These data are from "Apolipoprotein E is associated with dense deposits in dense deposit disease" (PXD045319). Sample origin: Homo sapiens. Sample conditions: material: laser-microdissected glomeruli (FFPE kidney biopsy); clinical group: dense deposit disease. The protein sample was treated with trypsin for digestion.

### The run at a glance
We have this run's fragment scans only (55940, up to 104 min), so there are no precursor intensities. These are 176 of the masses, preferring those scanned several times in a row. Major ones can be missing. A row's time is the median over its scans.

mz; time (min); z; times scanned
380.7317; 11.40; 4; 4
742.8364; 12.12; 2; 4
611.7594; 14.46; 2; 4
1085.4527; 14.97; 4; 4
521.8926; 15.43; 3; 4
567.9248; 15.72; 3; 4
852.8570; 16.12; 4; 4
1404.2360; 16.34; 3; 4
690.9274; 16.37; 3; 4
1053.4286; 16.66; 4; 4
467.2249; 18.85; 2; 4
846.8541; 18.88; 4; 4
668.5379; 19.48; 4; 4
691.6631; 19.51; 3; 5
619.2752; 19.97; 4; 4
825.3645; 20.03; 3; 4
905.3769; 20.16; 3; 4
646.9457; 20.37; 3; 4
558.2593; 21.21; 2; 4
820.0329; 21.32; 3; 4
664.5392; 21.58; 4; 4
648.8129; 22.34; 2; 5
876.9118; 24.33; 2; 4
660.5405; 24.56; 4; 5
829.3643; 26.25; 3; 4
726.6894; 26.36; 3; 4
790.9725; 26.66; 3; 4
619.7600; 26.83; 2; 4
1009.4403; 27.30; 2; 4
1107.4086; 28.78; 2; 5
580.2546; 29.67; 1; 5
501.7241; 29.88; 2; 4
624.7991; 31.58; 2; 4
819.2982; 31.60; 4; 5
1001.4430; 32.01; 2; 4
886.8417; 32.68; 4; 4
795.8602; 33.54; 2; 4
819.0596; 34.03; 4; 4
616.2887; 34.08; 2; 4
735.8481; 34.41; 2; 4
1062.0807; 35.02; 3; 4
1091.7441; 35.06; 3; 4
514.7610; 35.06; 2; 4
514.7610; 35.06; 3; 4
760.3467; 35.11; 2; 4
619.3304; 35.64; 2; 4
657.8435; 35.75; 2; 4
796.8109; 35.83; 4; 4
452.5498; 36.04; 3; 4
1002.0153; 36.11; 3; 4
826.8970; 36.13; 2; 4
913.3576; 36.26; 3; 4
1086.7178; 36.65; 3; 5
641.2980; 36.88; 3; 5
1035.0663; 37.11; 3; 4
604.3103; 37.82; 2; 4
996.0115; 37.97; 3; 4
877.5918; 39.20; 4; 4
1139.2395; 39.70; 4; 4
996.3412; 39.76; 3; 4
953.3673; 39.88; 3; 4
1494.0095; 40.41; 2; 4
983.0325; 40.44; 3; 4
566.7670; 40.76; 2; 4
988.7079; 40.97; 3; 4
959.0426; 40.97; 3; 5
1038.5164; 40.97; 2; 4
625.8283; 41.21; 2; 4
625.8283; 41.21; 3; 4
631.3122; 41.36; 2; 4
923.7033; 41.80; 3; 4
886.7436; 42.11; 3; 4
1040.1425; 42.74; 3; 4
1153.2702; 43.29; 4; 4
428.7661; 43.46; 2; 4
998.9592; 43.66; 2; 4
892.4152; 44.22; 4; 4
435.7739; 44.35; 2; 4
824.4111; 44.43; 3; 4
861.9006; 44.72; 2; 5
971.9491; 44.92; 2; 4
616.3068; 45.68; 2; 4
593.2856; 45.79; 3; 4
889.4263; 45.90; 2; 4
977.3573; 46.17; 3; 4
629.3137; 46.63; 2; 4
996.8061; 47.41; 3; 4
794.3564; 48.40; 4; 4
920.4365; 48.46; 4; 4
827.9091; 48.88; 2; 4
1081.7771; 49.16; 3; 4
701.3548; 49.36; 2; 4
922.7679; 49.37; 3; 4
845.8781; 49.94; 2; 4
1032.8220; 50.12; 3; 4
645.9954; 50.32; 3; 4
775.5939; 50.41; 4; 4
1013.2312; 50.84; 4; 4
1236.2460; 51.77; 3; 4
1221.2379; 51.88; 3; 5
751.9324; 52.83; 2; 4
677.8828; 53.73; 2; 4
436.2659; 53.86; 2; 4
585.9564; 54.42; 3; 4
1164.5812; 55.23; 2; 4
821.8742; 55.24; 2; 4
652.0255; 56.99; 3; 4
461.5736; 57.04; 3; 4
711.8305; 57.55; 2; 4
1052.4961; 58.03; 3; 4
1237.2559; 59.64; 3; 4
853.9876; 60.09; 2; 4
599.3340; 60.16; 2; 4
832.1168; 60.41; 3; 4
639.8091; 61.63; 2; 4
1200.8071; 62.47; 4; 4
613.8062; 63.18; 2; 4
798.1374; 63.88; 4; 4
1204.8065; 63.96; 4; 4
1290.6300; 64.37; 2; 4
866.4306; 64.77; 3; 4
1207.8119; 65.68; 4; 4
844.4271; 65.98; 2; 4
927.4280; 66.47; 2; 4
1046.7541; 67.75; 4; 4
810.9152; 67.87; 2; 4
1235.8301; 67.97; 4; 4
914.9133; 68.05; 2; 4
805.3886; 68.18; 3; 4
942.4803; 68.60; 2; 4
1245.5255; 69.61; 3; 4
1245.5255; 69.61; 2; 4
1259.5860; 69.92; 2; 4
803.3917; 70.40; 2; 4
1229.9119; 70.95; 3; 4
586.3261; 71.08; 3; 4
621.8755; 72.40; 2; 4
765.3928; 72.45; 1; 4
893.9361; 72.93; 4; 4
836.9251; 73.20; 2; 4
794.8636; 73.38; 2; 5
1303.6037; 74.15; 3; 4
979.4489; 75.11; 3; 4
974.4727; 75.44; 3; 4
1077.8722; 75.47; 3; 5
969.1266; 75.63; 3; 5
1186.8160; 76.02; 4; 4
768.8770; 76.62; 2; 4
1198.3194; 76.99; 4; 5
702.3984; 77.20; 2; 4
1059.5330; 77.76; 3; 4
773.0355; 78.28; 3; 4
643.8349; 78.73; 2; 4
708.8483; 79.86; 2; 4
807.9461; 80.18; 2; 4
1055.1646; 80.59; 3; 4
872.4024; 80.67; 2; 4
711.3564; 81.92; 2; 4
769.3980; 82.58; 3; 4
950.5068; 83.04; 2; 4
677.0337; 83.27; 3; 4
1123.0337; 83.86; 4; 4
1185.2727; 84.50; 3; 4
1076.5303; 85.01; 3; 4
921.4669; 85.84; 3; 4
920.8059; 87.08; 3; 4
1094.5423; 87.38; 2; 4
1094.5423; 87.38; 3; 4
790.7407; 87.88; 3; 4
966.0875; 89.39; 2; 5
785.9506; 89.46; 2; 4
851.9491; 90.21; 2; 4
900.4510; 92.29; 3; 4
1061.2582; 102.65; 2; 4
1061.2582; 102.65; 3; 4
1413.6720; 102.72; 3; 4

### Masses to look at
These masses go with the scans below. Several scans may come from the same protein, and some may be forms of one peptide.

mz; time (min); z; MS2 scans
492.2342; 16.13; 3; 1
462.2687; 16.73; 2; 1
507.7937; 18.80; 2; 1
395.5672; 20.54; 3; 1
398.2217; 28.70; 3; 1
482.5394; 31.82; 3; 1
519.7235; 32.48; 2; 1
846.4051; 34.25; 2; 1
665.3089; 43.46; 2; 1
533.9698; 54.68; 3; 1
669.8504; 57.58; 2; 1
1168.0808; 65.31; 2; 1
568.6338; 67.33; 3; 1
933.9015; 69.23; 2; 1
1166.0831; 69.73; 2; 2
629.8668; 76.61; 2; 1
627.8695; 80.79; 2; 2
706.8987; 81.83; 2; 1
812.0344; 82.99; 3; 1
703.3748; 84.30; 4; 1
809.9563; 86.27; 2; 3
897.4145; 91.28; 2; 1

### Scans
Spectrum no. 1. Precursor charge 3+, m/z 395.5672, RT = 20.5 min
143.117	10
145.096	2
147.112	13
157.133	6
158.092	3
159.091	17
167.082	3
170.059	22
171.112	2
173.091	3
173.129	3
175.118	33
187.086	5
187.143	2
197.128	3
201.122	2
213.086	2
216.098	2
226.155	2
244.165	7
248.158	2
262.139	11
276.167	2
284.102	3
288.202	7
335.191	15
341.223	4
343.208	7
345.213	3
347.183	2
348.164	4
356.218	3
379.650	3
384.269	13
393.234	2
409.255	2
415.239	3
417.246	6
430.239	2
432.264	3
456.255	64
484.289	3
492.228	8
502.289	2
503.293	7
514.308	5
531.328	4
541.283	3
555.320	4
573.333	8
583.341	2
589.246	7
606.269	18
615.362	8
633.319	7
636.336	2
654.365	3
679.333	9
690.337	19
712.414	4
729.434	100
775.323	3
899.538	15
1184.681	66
Sequences that fit:
* ALRDPTVTRR 0.99
From: Laminin subunit alpha-5 (LAMA5, O15230)
Fragment ions: 175.118: y1, 432.264: y3, 531.328: y4, 729.434: y6, 341.223: b3, 456.255: b4, 654.365: b6, 158.092: y1-NH3, 415.239: y3-NH3, 514.308: y4-NH3, 615.362: y5-NH3, 712.414: y6-NH3, 356.218: y6-H2O++, 636.336: b6-H2O, 157.133: a2, 1184.681: precursor, 173.129: int(TV-CO), 201.122: int(TV), 213.086: int(DP), 555.320: int(PTVTR)

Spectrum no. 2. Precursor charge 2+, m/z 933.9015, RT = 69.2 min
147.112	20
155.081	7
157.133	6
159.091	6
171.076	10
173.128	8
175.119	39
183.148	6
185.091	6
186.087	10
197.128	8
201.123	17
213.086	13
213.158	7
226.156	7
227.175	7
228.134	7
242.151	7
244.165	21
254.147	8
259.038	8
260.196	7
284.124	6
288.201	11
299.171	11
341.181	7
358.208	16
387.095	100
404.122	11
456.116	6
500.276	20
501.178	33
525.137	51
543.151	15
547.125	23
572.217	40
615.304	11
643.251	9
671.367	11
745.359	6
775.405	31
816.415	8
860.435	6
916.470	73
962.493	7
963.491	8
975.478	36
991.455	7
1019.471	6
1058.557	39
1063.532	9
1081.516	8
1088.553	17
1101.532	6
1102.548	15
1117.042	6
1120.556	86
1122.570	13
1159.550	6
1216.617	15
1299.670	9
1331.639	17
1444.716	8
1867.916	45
Sequences that fit:
* C[Pyro-carbamidomethyl]DQC[Carbamidomethyl]SLGTFSLDAANPK 0.75
From: Laminin subunit alpha-5 (LAMA5, O15230), if the peptide is right
Fragment ions: 147.112: y1, 244.165: y2, 358.208: y3, 500.276: y5, 615.304: y6, 962.493: y9, 1063.532: y10, 1120.556: y11, 259.038: b2, 387.095: b3, 547.125: b4, 226.156: y2-H2O, 341.181: y3-NH3, 1102.548: y11-H2O, 1216.617: y12-NH3, 404.122: int(DQC[Carbamidomethyl]), 963.491: y9 isotope

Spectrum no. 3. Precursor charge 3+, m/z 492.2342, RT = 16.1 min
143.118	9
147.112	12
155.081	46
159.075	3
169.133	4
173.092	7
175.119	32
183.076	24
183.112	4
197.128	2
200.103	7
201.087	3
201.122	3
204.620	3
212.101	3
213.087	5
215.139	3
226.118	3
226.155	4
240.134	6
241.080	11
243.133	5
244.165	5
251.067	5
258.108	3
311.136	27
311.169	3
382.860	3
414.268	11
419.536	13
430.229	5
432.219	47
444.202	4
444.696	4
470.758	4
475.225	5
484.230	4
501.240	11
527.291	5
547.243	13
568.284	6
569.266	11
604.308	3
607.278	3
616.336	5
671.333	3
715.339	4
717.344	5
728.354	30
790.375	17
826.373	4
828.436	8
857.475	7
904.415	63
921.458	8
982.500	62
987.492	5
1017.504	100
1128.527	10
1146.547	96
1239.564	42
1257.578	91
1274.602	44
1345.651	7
Sequences that fit:
* EAQELNSRN[Deamidated]QER 0.95
From: Laminin subunit alpha-5 (LAMA5, O15230)
Fragment ions: 175.119: y1, 432.219: y3, 547.243: y4, 790.375: y6, 904.415: y7, 1017.504: y8, 1146.547: y9, 1274.602: y10, 1345.651: y11, 201.087: b2, 444.202: y7-NH3++, 1128.527: y9-H2O, 1257.578: y10-NH3, 183.076: b2-H2O, 311.136: b3-H2O, 173.092: a2, 200.103: int(AQ), 215.139: int(EL-CO), 243.133: int(EL), 258.108: int(QE)

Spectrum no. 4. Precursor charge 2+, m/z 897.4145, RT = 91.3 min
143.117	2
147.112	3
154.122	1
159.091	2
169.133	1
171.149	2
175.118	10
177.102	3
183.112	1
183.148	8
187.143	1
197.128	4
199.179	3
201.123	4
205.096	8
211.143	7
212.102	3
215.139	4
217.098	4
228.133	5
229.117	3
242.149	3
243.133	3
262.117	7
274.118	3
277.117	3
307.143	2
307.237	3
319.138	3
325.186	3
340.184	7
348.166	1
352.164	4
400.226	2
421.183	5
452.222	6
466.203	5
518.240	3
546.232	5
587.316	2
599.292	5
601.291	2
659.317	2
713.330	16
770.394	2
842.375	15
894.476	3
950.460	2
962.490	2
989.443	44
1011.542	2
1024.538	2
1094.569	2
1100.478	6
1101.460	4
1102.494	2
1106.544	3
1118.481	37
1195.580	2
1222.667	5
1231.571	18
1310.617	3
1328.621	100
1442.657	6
Sequences that fit:
* FGFNPLEFENFSW[Trp->Kynurenin]R 0.90
From: Laminin subunit alpha-5 (LAMA5, O15230)
Fragment ions: 175.118: y1, 452.222: y3, 599.292: y4, 713.330: y5, 842.375: y6, 989.443: y7, 1118.481: y8, 1231.571: y9, 1328.621: y10, 1442.657: y11, 205.096: b2, 352.164: b3, 466.203: b4, 348.166: y2-NH3, 1100.478: y8-H2O, 1101.460: y8-NH3, 1310.617: y10-H2O, 546.232: b5-NH3, 659.317: b6-NH3, 177.102: a2, 183.148: int(PL-CO), 211.143: int(PL), 212.102: int(NP), 215.139: int(LE-CO), 243.133: int(LE), 262.117: int(FN), 277.117: int(EF), 319.138: int(GFN), 325.186: int(NPL), 340.184: int(PLE), 159.091: imm W

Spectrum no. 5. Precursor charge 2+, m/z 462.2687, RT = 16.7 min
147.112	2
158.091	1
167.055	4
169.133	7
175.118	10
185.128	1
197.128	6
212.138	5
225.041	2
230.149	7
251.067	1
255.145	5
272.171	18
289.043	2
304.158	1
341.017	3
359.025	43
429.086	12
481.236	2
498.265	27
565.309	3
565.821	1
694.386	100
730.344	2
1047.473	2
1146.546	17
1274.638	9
Sequences that fit:
* TKPVPEPR 0.98
From: Isoform C of Fibulin-1 (FBLN1, P23142-4)
Fragment ions: 175.118: y1, 272.171: y2, 498.265: y4, 694.386: y6, 230.149: b2, 158.091: y1-NH3, 255.145: y2-NH3, 481.236: y4-NH3, 212.138: b2-H2O, 169.133: int(PV-CO), 197.128: int(PV)

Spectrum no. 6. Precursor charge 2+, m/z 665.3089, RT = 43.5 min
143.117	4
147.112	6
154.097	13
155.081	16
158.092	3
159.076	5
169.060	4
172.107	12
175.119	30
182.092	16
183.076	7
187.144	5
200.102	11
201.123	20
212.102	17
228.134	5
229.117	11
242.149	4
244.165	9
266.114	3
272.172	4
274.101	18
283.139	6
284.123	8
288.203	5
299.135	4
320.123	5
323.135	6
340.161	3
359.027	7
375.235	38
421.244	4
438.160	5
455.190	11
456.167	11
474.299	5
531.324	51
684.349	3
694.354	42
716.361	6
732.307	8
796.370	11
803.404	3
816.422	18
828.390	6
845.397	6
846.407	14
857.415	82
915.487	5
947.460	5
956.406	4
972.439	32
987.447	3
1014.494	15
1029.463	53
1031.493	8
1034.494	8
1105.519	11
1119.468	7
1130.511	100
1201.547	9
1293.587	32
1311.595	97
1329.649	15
Sequences that fit:
* QATGDYM[Dioxidation]GVSLR 0.90
From: Laminin subunit alpha-5 (LAMA5, O15230)
Fragment ions: 175.119: y1, 288.203: y2, 375.235: y3, 474.299: y4, 531.324: y5, 694.354: y6, 857.415: y7, 972.439: y8, 1029.463: y9, 1130.511: y10, 1201.547: y11, 200.102: b2, 158.092: y1-NH3, 182.092: b2-H2O, 183.076: b2-NH3, 283.139: b3-H2O, 284.123: b3-NH3, 340.161: b4-H2O, 455.190: b5-H2O, 456.167: b5-NH3, 172.107: a2, 159.076: int(TG), 201.123: int(SL), 274.101: int(TGD)

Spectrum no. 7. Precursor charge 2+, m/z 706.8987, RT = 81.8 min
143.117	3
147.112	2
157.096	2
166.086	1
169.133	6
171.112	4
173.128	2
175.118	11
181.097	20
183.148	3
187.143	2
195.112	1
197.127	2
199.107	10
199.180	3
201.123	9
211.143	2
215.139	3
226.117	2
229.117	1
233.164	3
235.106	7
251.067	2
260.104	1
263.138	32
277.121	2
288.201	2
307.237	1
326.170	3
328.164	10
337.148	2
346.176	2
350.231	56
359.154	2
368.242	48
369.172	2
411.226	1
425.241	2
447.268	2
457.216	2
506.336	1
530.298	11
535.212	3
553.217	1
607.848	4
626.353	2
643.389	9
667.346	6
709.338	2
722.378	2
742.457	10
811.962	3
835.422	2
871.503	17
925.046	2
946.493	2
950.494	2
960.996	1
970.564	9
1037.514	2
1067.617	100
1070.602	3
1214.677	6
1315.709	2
Sequences that fit:
* PTFPVEVLINAGR 0.99
From: Laminin subunit alpha-5 (LAMA5, O15230)
Fragment ions: 175.118: y1, 530.298: y5, 643.389: y6, 742.457: y7, 871.503: y8, 970.564: y9, 1067.617: y10, 1214.677: y11, 607.848: y11++, 199.107: b2, 346.176: b3, 626.353: y6-NH3, 181.097: b2-H2O, 328.164: b3-H2O, 171.112: a2, 169.133: int(PV-CO), 197.127: int(PV), 201.123: int(VE-CO), 229.117: int(VE), 326.170: int(PVE), 425.241: int(PVEV)

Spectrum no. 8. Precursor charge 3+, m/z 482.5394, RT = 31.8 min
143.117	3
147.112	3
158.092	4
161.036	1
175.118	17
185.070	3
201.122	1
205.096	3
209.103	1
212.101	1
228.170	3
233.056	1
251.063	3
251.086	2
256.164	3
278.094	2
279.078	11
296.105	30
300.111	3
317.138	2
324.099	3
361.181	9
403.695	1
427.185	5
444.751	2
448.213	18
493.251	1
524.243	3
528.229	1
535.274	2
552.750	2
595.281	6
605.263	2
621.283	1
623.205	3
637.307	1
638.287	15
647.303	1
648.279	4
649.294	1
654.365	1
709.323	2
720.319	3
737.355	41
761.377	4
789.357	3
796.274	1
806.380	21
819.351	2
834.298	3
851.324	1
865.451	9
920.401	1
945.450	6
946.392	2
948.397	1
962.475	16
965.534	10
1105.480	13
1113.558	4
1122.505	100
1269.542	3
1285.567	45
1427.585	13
Sequences that fit:
* C[Carbamidomethyl]YC[Carbamidomethyl]RPNFSGER 0.99
From: Laminin subunit alpha-5 (LAMA5, O15230)
Fragment ions: 175.118: y1, 361.181: y3, 448.213: y4, 595.281: y5, 709.323: y6, 806.380: y7, 403.695: y7++, 962.475: y8, 1122.505: y9, 1285.567: y10, 324.099: b2, 851.324: b6, 158.092: y1-NH3, 945.450: y8-NH3, 1105.480: y9-NH3, 552.750: y9-H2O++, 623.205: b4-NH3, 834.298: b6-NH3, 296.105: a2, 212.101: int(PN), 317.138: int(C[Carbamidomethyl]R), 528.229: int(C[Carbamidomethyl]RPN)

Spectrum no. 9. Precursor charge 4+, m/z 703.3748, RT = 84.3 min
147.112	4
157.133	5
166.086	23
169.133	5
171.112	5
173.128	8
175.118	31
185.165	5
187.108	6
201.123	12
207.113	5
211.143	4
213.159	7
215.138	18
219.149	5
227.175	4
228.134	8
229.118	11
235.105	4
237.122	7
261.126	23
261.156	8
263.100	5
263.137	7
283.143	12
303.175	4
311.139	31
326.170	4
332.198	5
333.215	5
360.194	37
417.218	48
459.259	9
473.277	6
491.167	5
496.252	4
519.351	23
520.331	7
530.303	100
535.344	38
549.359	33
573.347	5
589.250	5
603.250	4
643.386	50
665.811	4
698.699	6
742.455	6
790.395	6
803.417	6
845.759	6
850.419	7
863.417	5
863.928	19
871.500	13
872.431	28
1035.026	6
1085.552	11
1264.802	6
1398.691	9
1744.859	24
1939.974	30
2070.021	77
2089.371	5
Relative to scan 7, this peptide measures about 1397.69 Da heavier. Shared peaks include scan 7's y1, y5, y6, y7 and y8.
Sequences that fit:
* YAFLLHGYQPAHPTFPVEVLINAGR 0.90
From: Laminin subunit alpha-5 (LAMA5, O15230)
Fragment ions: 175.118: y1, 303.175: y3, 417.218: y4, 530.303: y5, 643.386: y6, 742.455: y7, 871.500: y8, 235.105: b2, 1398.691: b12, 872.431: b15++, 1939.974: b17, 863.928: b15-NH3++, 207.113: a2, 326.170: int(PVE), 332.198: int(AFL)

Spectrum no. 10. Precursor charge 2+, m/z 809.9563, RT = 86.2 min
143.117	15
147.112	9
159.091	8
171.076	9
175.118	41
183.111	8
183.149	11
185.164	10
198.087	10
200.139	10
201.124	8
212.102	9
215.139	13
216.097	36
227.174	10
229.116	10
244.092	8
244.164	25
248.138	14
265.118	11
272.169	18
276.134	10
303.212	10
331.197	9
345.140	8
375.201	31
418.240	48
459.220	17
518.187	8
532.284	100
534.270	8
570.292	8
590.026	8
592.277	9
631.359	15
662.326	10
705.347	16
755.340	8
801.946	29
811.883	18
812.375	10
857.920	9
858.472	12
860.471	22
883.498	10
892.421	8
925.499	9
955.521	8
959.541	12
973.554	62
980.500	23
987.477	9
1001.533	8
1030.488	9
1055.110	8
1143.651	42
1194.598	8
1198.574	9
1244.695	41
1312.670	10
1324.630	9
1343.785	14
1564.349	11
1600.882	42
Sequences that fit:
* QFVTGIIDSLTISPK 0.99
From: Matrilin-2 (MATN2, O00339)
Fragment ions: 147.112: y1, 244.164: y2, 331.197: y3, 860.471: y8, 973.554: y9, 1143.651: y11, 1244.695: y12, 1343.785: y13, 276.134: b2, 375.201: b3, 459.220: b4-NH3, 248.138: a2

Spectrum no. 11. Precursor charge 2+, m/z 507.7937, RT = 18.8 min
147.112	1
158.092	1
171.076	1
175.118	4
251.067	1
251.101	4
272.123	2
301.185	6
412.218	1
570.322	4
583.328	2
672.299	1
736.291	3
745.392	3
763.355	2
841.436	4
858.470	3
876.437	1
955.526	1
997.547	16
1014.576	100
Sequences that fit:
* RLGGQAVGTR 0.90
From: Laminin subunit alpha-5 (LAMA5, O15230)
Fragment ions: 175.118: y1, 745.392: y8, 858.470: y9, 583.328: b6, 158.092: y1-NH3, 412.218: b9-NH3++, 1014.576: precursor

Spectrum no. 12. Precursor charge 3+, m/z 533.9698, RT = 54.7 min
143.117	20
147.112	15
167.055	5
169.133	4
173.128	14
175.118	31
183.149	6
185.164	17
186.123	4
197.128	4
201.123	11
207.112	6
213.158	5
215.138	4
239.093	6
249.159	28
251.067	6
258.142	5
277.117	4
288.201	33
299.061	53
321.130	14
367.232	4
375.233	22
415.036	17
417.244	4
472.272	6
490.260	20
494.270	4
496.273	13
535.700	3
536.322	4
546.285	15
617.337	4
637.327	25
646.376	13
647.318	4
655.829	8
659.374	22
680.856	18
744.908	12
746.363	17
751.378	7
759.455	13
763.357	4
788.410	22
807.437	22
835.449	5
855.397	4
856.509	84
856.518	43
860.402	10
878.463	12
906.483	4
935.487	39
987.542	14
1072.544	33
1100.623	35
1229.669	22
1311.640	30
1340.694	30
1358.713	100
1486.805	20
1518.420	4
Sequences that fit:
* LKEEIGK[Methyl]ELEELR 0.90
From: Apolipoprotein A-IV (APOA4, P06727)
Fragment ions: 175.118: y1, 288.201: y2, 417.244: y3, 546.285: y4, 659.374: y5, 788.410: y6, 987.542: y8, 494.270: y8++, 1100.623: y9, 1229.669: y10, 1358.713: y11, 1486.805: y12, 496.273: y12+++, 1340.694: y11-H2O

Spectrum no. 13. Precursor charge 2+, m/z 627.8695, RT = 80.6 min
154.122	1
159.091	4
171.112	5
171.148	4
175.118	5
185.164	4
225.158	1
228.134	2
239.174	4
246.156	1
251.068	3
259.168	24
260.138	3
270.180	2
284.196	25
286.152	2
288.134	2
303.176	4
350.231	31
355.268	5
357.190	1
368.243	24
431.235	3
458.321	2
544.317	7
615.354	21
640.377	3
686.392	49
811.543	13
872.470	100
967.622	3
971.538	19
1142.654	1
Sequences that fit:
* LGLVWAALQGAR 0.99
From: Laminin subunit alpha-5 (LAMA5, O15230)
Fragment ions: 175.118: y1, 246.156: y2, 303.176: y3, 431.235: y4, 544.317: y5, 615.354: y6, 686.392: y7, 872.470: y8, 971.538: y9, 171.112: b2, 284.196: b3, 640.377: b6, 286.152: y3-NH3, 270.180: int(GLV), 357.190: int(VWA), 159.091: imm W

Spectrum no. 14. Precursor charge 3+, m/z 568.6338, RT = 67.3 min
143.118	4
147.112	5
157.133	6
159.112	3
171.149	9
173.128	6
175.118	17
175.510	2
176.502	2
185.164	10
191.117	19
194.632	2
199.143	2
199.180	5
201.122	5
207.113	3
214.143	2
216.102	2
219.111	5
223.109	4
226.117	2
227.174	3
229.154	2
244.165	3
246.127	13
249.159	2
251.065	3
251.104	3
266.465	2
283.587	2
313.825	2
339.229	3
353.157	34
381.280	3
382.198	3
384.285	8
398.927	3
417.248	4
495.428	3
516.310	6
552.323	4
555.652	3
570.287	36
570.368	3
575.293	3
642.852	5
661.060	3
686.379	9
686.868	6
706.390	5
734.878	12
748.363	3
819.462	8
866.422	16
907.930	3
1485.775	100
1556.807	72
Sequences that fit:
* FANSPRPDLW[Trp->Kynurenin]VLER 0.90
From: Laminin subunit alpha-5 (LAMA5, O15230) (or a close relative)
Fragment ions: 175.118: y1, 417.248: y3, 516.310: y4, 706.390: y5, 819.462: y6, 642.852: y10++, 686.379: y11++, 1485.775: y12, 1556.807: y13, 219.111: b2, 734.878: y12-NH3++, 191.117: a2

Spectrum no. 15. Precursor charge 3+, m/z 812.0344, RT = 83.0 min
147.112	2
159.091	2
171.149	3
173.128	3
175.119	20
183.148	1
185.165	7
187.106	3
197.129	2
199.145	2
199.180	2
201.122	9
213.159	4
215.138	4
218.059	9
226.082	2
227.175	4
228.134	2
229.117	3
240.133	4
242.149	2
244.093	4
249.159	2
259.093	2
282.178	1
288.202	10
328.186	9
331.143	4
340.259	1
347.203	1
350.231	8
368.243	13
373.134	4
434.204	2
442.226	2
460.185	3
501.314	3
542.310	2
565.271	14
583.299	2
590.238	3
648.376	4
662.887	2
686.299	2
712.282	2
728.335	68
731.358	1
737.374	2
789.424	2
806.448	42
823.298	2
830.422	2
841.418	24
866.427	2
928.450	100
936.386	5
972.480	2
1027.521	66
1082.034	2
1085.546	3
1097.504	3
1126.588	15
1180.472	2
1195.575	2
Sequences that fit:
* GC[Carbamidomethyl]IEM[Oxidation]DTLNEEVVSLYNFER 0.99
From: Laminin subunit alpha-5 (LAMA5, O15230)
Fragment ions: 175.119: y1, 565.271: y4, 728.335: y5, 841.418: y6, 928.450: y7, 1027.521: y8, 1126.588: y9, 218.059: b2, 331.143: b3, 460.185: b4, 823.298: b7, 936.386: b8, 434.204: y3-NH3, 171.149: int(VV-CO), 173.128: int(SL-CO), 187.106: int(VS), 197.129: int(TL-H2O), 199.145: int(VV), 201.122: int(SL), 215.138: int(TL), 226.082: int(NE-H2O), 228.134: int(LN), 229.117: int(EV), 244.093: int(NE), 259.093: int(EE), 328.186: int(EVV), 373.134: int(NEE)

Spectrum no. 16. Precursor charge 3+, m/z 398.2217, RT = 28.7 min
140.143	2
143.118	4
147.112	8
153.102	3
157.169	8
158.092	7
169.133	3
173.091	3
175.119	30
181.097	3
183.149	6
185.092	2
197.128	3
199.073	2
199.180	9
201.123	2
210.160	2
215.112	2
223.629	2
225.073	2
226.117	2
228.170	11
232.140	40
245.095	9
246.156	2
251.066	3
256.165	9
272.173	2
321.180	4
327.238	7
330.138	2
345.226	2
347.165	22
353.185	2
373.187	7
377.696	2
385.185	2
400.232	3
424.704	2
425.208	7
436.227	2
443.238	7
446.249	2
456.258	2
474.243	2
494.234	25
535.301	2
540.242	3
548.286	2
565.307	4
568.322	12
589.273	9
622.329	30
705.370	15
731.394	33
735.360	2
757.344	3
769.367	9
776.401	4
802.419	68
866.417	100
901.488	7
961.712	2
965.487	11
Sequences that fit:
* VKVPM[Oxidation]KFN[Deamidated]GR 0.98
From: Laminin subunit alpha-5 (LAMA5, O15230)
Fragment ions: 175.119: y1, 232.140: y2, 347.165: y3, 494.234: y4, 622.329: y5, 769.367: y6, 385.185: y6++, 866.417: y7, 965.487: y8, 228.170: b2, 327.238: b3, 158.092: y1-NH3, 215.112: y2-NH3, 330.138: y3-NH3, 705.370: y6-CH4SO, 353.185: y6-CH4SO++, 802.419: y7-CH4SO, 901.488: y8-CH4SO, 210.160: b2-H2O, 169.133: int(VP-CO), 197.128: int(VP), 245.095: int(PM[Oxidation]), 373.187: int(PM[Oxidation]K)

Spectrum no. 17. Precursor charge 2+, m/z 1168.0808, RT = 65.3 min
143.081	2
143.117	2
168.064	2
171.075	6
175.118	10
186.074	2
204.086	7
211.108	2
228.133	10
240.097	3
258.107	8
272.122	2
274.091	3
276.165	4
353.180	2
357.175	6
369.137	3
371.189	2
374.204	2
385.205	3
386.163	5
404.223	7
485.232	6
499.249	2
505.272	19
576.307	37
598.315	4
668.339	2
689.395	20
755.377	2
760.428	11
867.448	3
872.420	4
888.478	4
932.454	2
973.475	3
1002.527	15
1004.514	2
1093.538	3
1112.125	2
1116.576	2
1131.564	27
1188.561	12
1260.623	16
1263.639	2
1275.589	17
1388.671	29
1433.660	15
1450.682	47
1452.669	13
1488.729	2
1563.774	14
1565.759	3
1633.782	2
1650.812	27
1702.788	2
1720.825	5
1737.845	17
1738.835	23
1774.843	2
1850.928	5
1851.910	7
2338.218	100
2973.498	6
Sequences that fit:
* VQEQLSSLW[Trp->Kynurenin]EENQALATQTR 0.90
From: Laminin subunit alpha-5 (LAMA5, O15230)
Fragment ions: 175.118: y1, 276.165: y2, 404.223: y3, 505.272: y4, 576.307: y5, 689.395: y6, 760.428: y7, 888.478: y8, 1002.527: y9, 1131.564: y10, 1260.623: y11, 1450.682: y12, 1563.774: y13, 1650.812: y14, 1737.845: y15, 1850.928: y16, 228.133: b2, 357.175: b3, 485.232: b4, 598.315: b5, 1433.660: y12-NH3, 1633.782: y14-NH3, 1720.825: y15-NH3, 211.108: b2-NH3, 867.448: b8-H2O, 240.097: int(QE-H2O), 258.107: int(QE), 353.180: int(EQL-H2O), 371.189: int(EQL), 386.163: int(QEQ), 499.249: int(QEQL), 1738.835: y15 isotope

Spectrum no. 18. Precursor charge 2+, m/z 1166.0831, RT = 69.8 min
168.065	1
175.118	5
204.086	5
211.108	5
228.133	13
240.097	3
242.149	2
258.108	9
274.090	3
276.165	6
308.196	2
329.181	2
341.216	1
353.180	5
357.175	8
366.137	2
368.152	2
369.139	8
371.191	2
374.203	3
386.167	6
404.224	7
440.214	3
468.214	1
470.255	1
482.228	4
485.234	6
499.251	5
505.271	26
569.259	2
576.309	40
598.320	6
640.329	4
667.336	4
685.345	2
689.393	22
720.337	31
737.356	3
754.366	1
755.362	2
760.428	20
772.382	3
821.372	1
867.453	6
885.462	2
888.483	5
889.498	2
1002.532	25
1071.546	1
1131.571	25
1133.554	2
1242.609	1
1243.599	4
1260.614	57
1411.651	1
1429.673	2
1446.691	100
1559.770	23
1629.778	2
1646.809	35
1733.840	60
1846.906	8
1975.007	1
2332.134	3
Against scan 17, this peptide measures about 4.00 Da lighter. The peaks in common include scan 17's y4, y5, y6, y7, y8, y9, y10 and y11. Shifted by that mass: scan 17's y12 to 1446.691, y13 to 1559.770, y14 to 1646.809, y15 to 1733.840.
Sequences that fit:
* VQEQLSSLWEENQALATQTR 0.99
From: Laminin subunit alpha-5 (LAMA5, O15230)
Fragment ions: 175.118: y1, 276.165: y2, 404.224: y3, 505.271: y4, 576.309: y5, 689.393: y6, 760.428: y7, 888.483: y8, 1002.532: y9, 1131.571: y10, 1260.614: y11, 1446.691: y12, 1559.770: y13, 1646.809: y14, 1733.840: y15, 228.133: b2, 357.175: b3, 485.234: b4, 598.320: b5, 685.345: b6, 772.382: b7, 885.462: b8, 1071.546: b9, 1242.609: y11-H2O, 1429.673: y12-NH3, 1629.778: y14-NH3, 211.108: b2-NH3, 667.336: b6-H2O, 754.366: b7-H2O, 867.453: b8-H2O, 329.181: a3, 240.097: int(QE-H2O), 242.149: int(QL), 258.108: int(QE), 353.180: int(EQL-H2O), 368.152: int(QEQ-H2O), 371.191: int(EQL), 386.167: int(QEQ), 499.251: int(QEQL)

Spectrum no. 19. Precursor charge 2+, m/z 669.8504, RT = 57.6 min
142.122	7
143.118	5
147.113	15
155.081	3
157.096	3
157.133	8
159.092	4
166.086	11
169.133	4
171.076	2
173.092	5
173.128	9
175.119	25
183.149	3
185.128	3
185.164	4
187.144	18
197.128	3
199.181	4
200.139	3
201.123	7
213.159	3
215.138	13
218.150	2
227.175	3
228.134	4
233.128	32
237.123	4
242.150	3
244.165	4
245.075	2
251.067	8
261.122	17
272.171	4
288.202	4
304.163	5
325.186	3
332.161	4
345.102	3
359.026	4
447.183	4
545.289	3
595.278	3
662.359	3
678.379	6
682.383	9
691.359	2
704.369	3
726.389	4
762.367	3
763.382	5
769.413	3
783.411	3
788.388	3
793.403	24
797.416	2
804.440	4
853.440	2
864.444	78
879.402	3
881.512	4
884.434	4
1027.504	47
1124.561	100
Sequences that fit:
* LTPYADEFK[Formyl]VK 0.75
* LTPYADEFKVK[Formyl] 0.15
From: Apolipoprotein A-IV (APOA4, P06727)
Fragment ions for the leading candidate: 147.113: y1, 678.379: y5, 793.403: y6, 864.444: y7, 1027.504: y8, 1124.561: y9, 215.138: b2, 197.128: b2-H2O, 187.144: a2, 233.128: int(PY-CO), 245.075: int(DE), 261.122: int(PY), 304.163: int(FK[Formyl]), 332.161: int(PYA), 447.183: int(PYAD)

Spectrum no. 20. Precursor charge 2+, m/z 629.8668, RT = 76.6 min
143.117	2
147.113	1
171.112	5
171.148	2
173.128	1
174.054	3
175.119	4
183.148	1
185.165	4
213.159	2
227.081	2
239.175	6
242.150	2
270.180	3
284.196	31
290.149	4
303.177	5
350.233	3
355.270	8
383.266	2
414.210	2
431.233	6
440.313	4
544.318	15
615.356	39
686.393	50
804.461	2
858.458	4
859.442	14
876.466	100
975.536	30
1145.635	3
Against scan 13, the neutral mass is about 3.99 Da heavier. The peaks in common include scan 13's b2, b3, y1, y3, y4, y5, y6 and y7. Shifted by that mass: scan 13's y8 to 876.466, y9 to 975.536.
Sequences that fit:
* LGLVW[Trp->Kynurenin]AALQGAR 0.90
From: Laminin subunit alpha-5 (LAMA5, O15230)
Fragment ions: 175.119: y1, 303.177: y3, 431.233: y4, 544.318: y5, 615.356: y6, 686.393: y7, 876.466: y8, 975.536: y9, 1145.635: y11, 171.112: b2, 284.196: b3, 383.266: b4, 414.210: y4-NH3, 859.442: y8-NH3, 143.117: a2, 355.270: a4, 185.165: int(LV-CO), 213.159: int(LV), 242.150: int(LQ), 270.180: int(GLV), 290.149: int(VW[Trp->Kynurenin])

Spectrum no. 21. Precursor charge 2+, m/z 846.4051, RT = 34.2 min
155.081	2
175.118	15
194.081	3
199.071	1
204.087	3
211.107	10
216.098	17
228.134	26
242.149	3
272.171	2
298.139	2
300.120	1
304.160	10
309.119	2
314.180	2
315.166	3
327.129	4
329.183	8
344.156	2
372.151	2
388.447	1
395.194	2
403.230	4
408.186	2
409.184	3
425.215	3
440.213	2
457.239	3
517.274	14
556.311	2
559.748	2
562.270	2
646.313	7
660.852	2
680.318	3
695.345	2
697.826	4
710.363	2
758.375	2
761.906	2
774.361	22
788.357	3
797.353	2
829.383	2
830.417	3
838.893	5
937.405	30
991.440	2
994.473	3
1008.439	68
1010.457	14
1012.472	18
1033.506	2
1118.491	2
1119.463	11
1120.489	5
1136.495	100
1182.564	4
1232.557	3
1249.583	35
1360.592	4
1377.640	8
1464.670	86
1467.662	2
Sequences that fit:
* VQSQLQAM[Dioxidation]QENVER 0.90
From: Laminin subunit alpha-5 (LAMA5, O15230)
Fragment ions: 175.118: y1, 304.160: y2, 403.230: y3, 517.274: y4, 646.313: y5, 937.405: y7, 1008.439: y8, 1136.495: y9, 1249.583: y10, 1377.640: y11, 1464.670: y12, 228.134: b2, 315.166: b3, 556.311: b5, 1118.491: y9-H2O, 1119.463: y9-NH3, 559.748: y9-H2O++, 1232.557: y10-NH3, 680.318: y11-H2O++, 788.357: y13-NH3++, 211.107: b2-NH3, 298.139: b3-NH3, 425.215: b4-H2O, 216.098: int(QS), 242.149: int(QL), 329.183: int(SQL), 344.156: int(QSQ), 372.151: int(QEN), 457.239: int(QSQL)

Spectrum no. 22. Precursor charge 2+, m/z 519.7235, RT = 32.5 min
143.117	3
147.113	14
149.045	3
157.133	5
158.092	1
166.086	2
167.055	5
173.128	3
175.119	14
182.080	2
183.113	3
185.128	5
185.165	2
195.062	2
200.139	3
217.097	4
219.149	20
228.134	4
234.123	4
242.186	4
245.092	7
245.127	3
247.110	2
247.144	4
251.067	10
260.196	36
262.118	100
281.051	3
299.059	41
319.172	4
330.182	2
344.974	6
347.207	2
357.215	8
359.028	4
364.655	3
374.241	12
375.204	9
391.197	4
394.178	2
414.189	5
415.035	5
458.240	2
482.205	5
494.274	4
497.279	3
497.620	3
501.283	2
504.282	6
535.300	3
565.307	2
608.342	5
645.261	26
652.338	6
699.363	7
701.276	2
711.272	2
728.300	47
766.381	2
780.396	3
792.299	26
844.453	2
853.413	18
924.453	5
Sequences that fit:
* FVM[Oxidation]YM[Dioxidation]GSR 0.90
From: Laminin subunit alpha-5 (LAMA5, O15230)
Fragment ions: 175.119: y1, 319.172: y3, 482.205: y4, 645.261: y5, 792.299: y6, 247.144: b2, 394.178: b3, 158.092: y1-NH3, 245.127: y2-NH3, 728.300: y6-CH4SO, 330.182: b3-CH4SO, 219.149: a2

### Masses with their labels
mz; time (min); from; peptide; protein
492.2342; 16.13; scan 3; EAQELNSRN[Deamidated]QER; LAMA5
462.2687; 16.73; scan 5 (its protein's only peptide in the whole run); TKPVPEPR; FBLN1 (rests on one peptide)
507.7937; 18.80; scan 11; RLGGQAVGTR; LAMA5
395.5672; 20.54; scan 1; ALRDPTVTRR; LAMA5
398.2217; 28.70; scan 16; VKVPM[Oxidation]KFN[Deamidated]GR; LAMA5
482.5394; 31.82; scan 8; C[Carbamidomethyl]YC[Carbamidomethyl]RPNFSGER; LAMA5
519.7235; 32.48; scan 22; FVM[Oxidation]YM[Dioxidation]GSR; LAMA5
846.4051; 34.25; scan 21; VQSQLQAM[Dioxidation]QENVER; LAMA5
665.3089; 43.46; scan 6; QATGDYM[Dioxidation]GVSLR; LAMA5
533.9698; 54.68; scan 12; LKEEIGK[Methyl]ELEELR; APOA4
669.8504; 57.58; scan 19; LTPYADEFK[Formyl]VK (site uncertain); APOA4
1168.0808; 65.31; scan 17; VQEQLSSLW[Trp->Kynurenin]EENQALATQTR; LAMA5
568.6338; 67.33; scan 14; FANSPRPDLW[Trp->Kynurenin]VLER; LAMA5 (or a close relative)
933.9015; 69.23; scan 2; C[Pyro-carbamidomethyl]DQC[Carbamidomethyl]SLGTFSLDAANPK (uncertain); LAMA5, if the peptide is right
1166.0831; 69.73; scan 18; VQEQLSSLWEENQALATQTR; LAMA5
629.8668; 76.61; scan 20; LGLVW[Trp->Kynurenin]AALQGAR; LAMA5
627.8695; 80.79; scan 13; LGLVWAALQGAR; LAMA5
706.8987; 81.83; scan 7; PTFPVEVLINAGR; LAMA5
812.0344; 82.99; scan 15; GC[Carbamidomethyl]IEM[Oxidation]DTLNEEVVSLYNFER; LAMA5
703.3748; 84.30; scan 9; YAFLLHGYQPAHPTFPVEVLINAGR; LAMA5
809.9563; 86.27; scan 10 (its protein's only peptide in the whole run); QFVTGIIDSLTISPK; MATN2 (rests on one peptide)
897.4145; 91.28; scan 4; FGFNPLEFENFSW[Trp->Kynurenin]R; LAMA5

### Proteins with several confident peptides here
- Scans 1, 3, 4, 6, 7, 8, 9, 11, 13, 14, 15, 16, 17, 18, 20, 21 and 22: 15 peptides of Laminin subunit alpha-5 (LAMA5, O15230). These scans cover residues 161-174, 277-286, 447-457, 891-904, 1299-1323, 2249-2258, 2352-2371, 2397-2408, 2583-2594, 2646-2659, 2733-2742, 2781-2800 and 2898-2917 of its 3695 residues. 1 of the peptides could also come from a close relative. Scan 2 may belong here too.
- Scans 12 and 19: 2 peptides of Apolipoprotein A-IV (APOA4, P06727). These scans cover residues 98-110 and 201-211 of its 396 residues.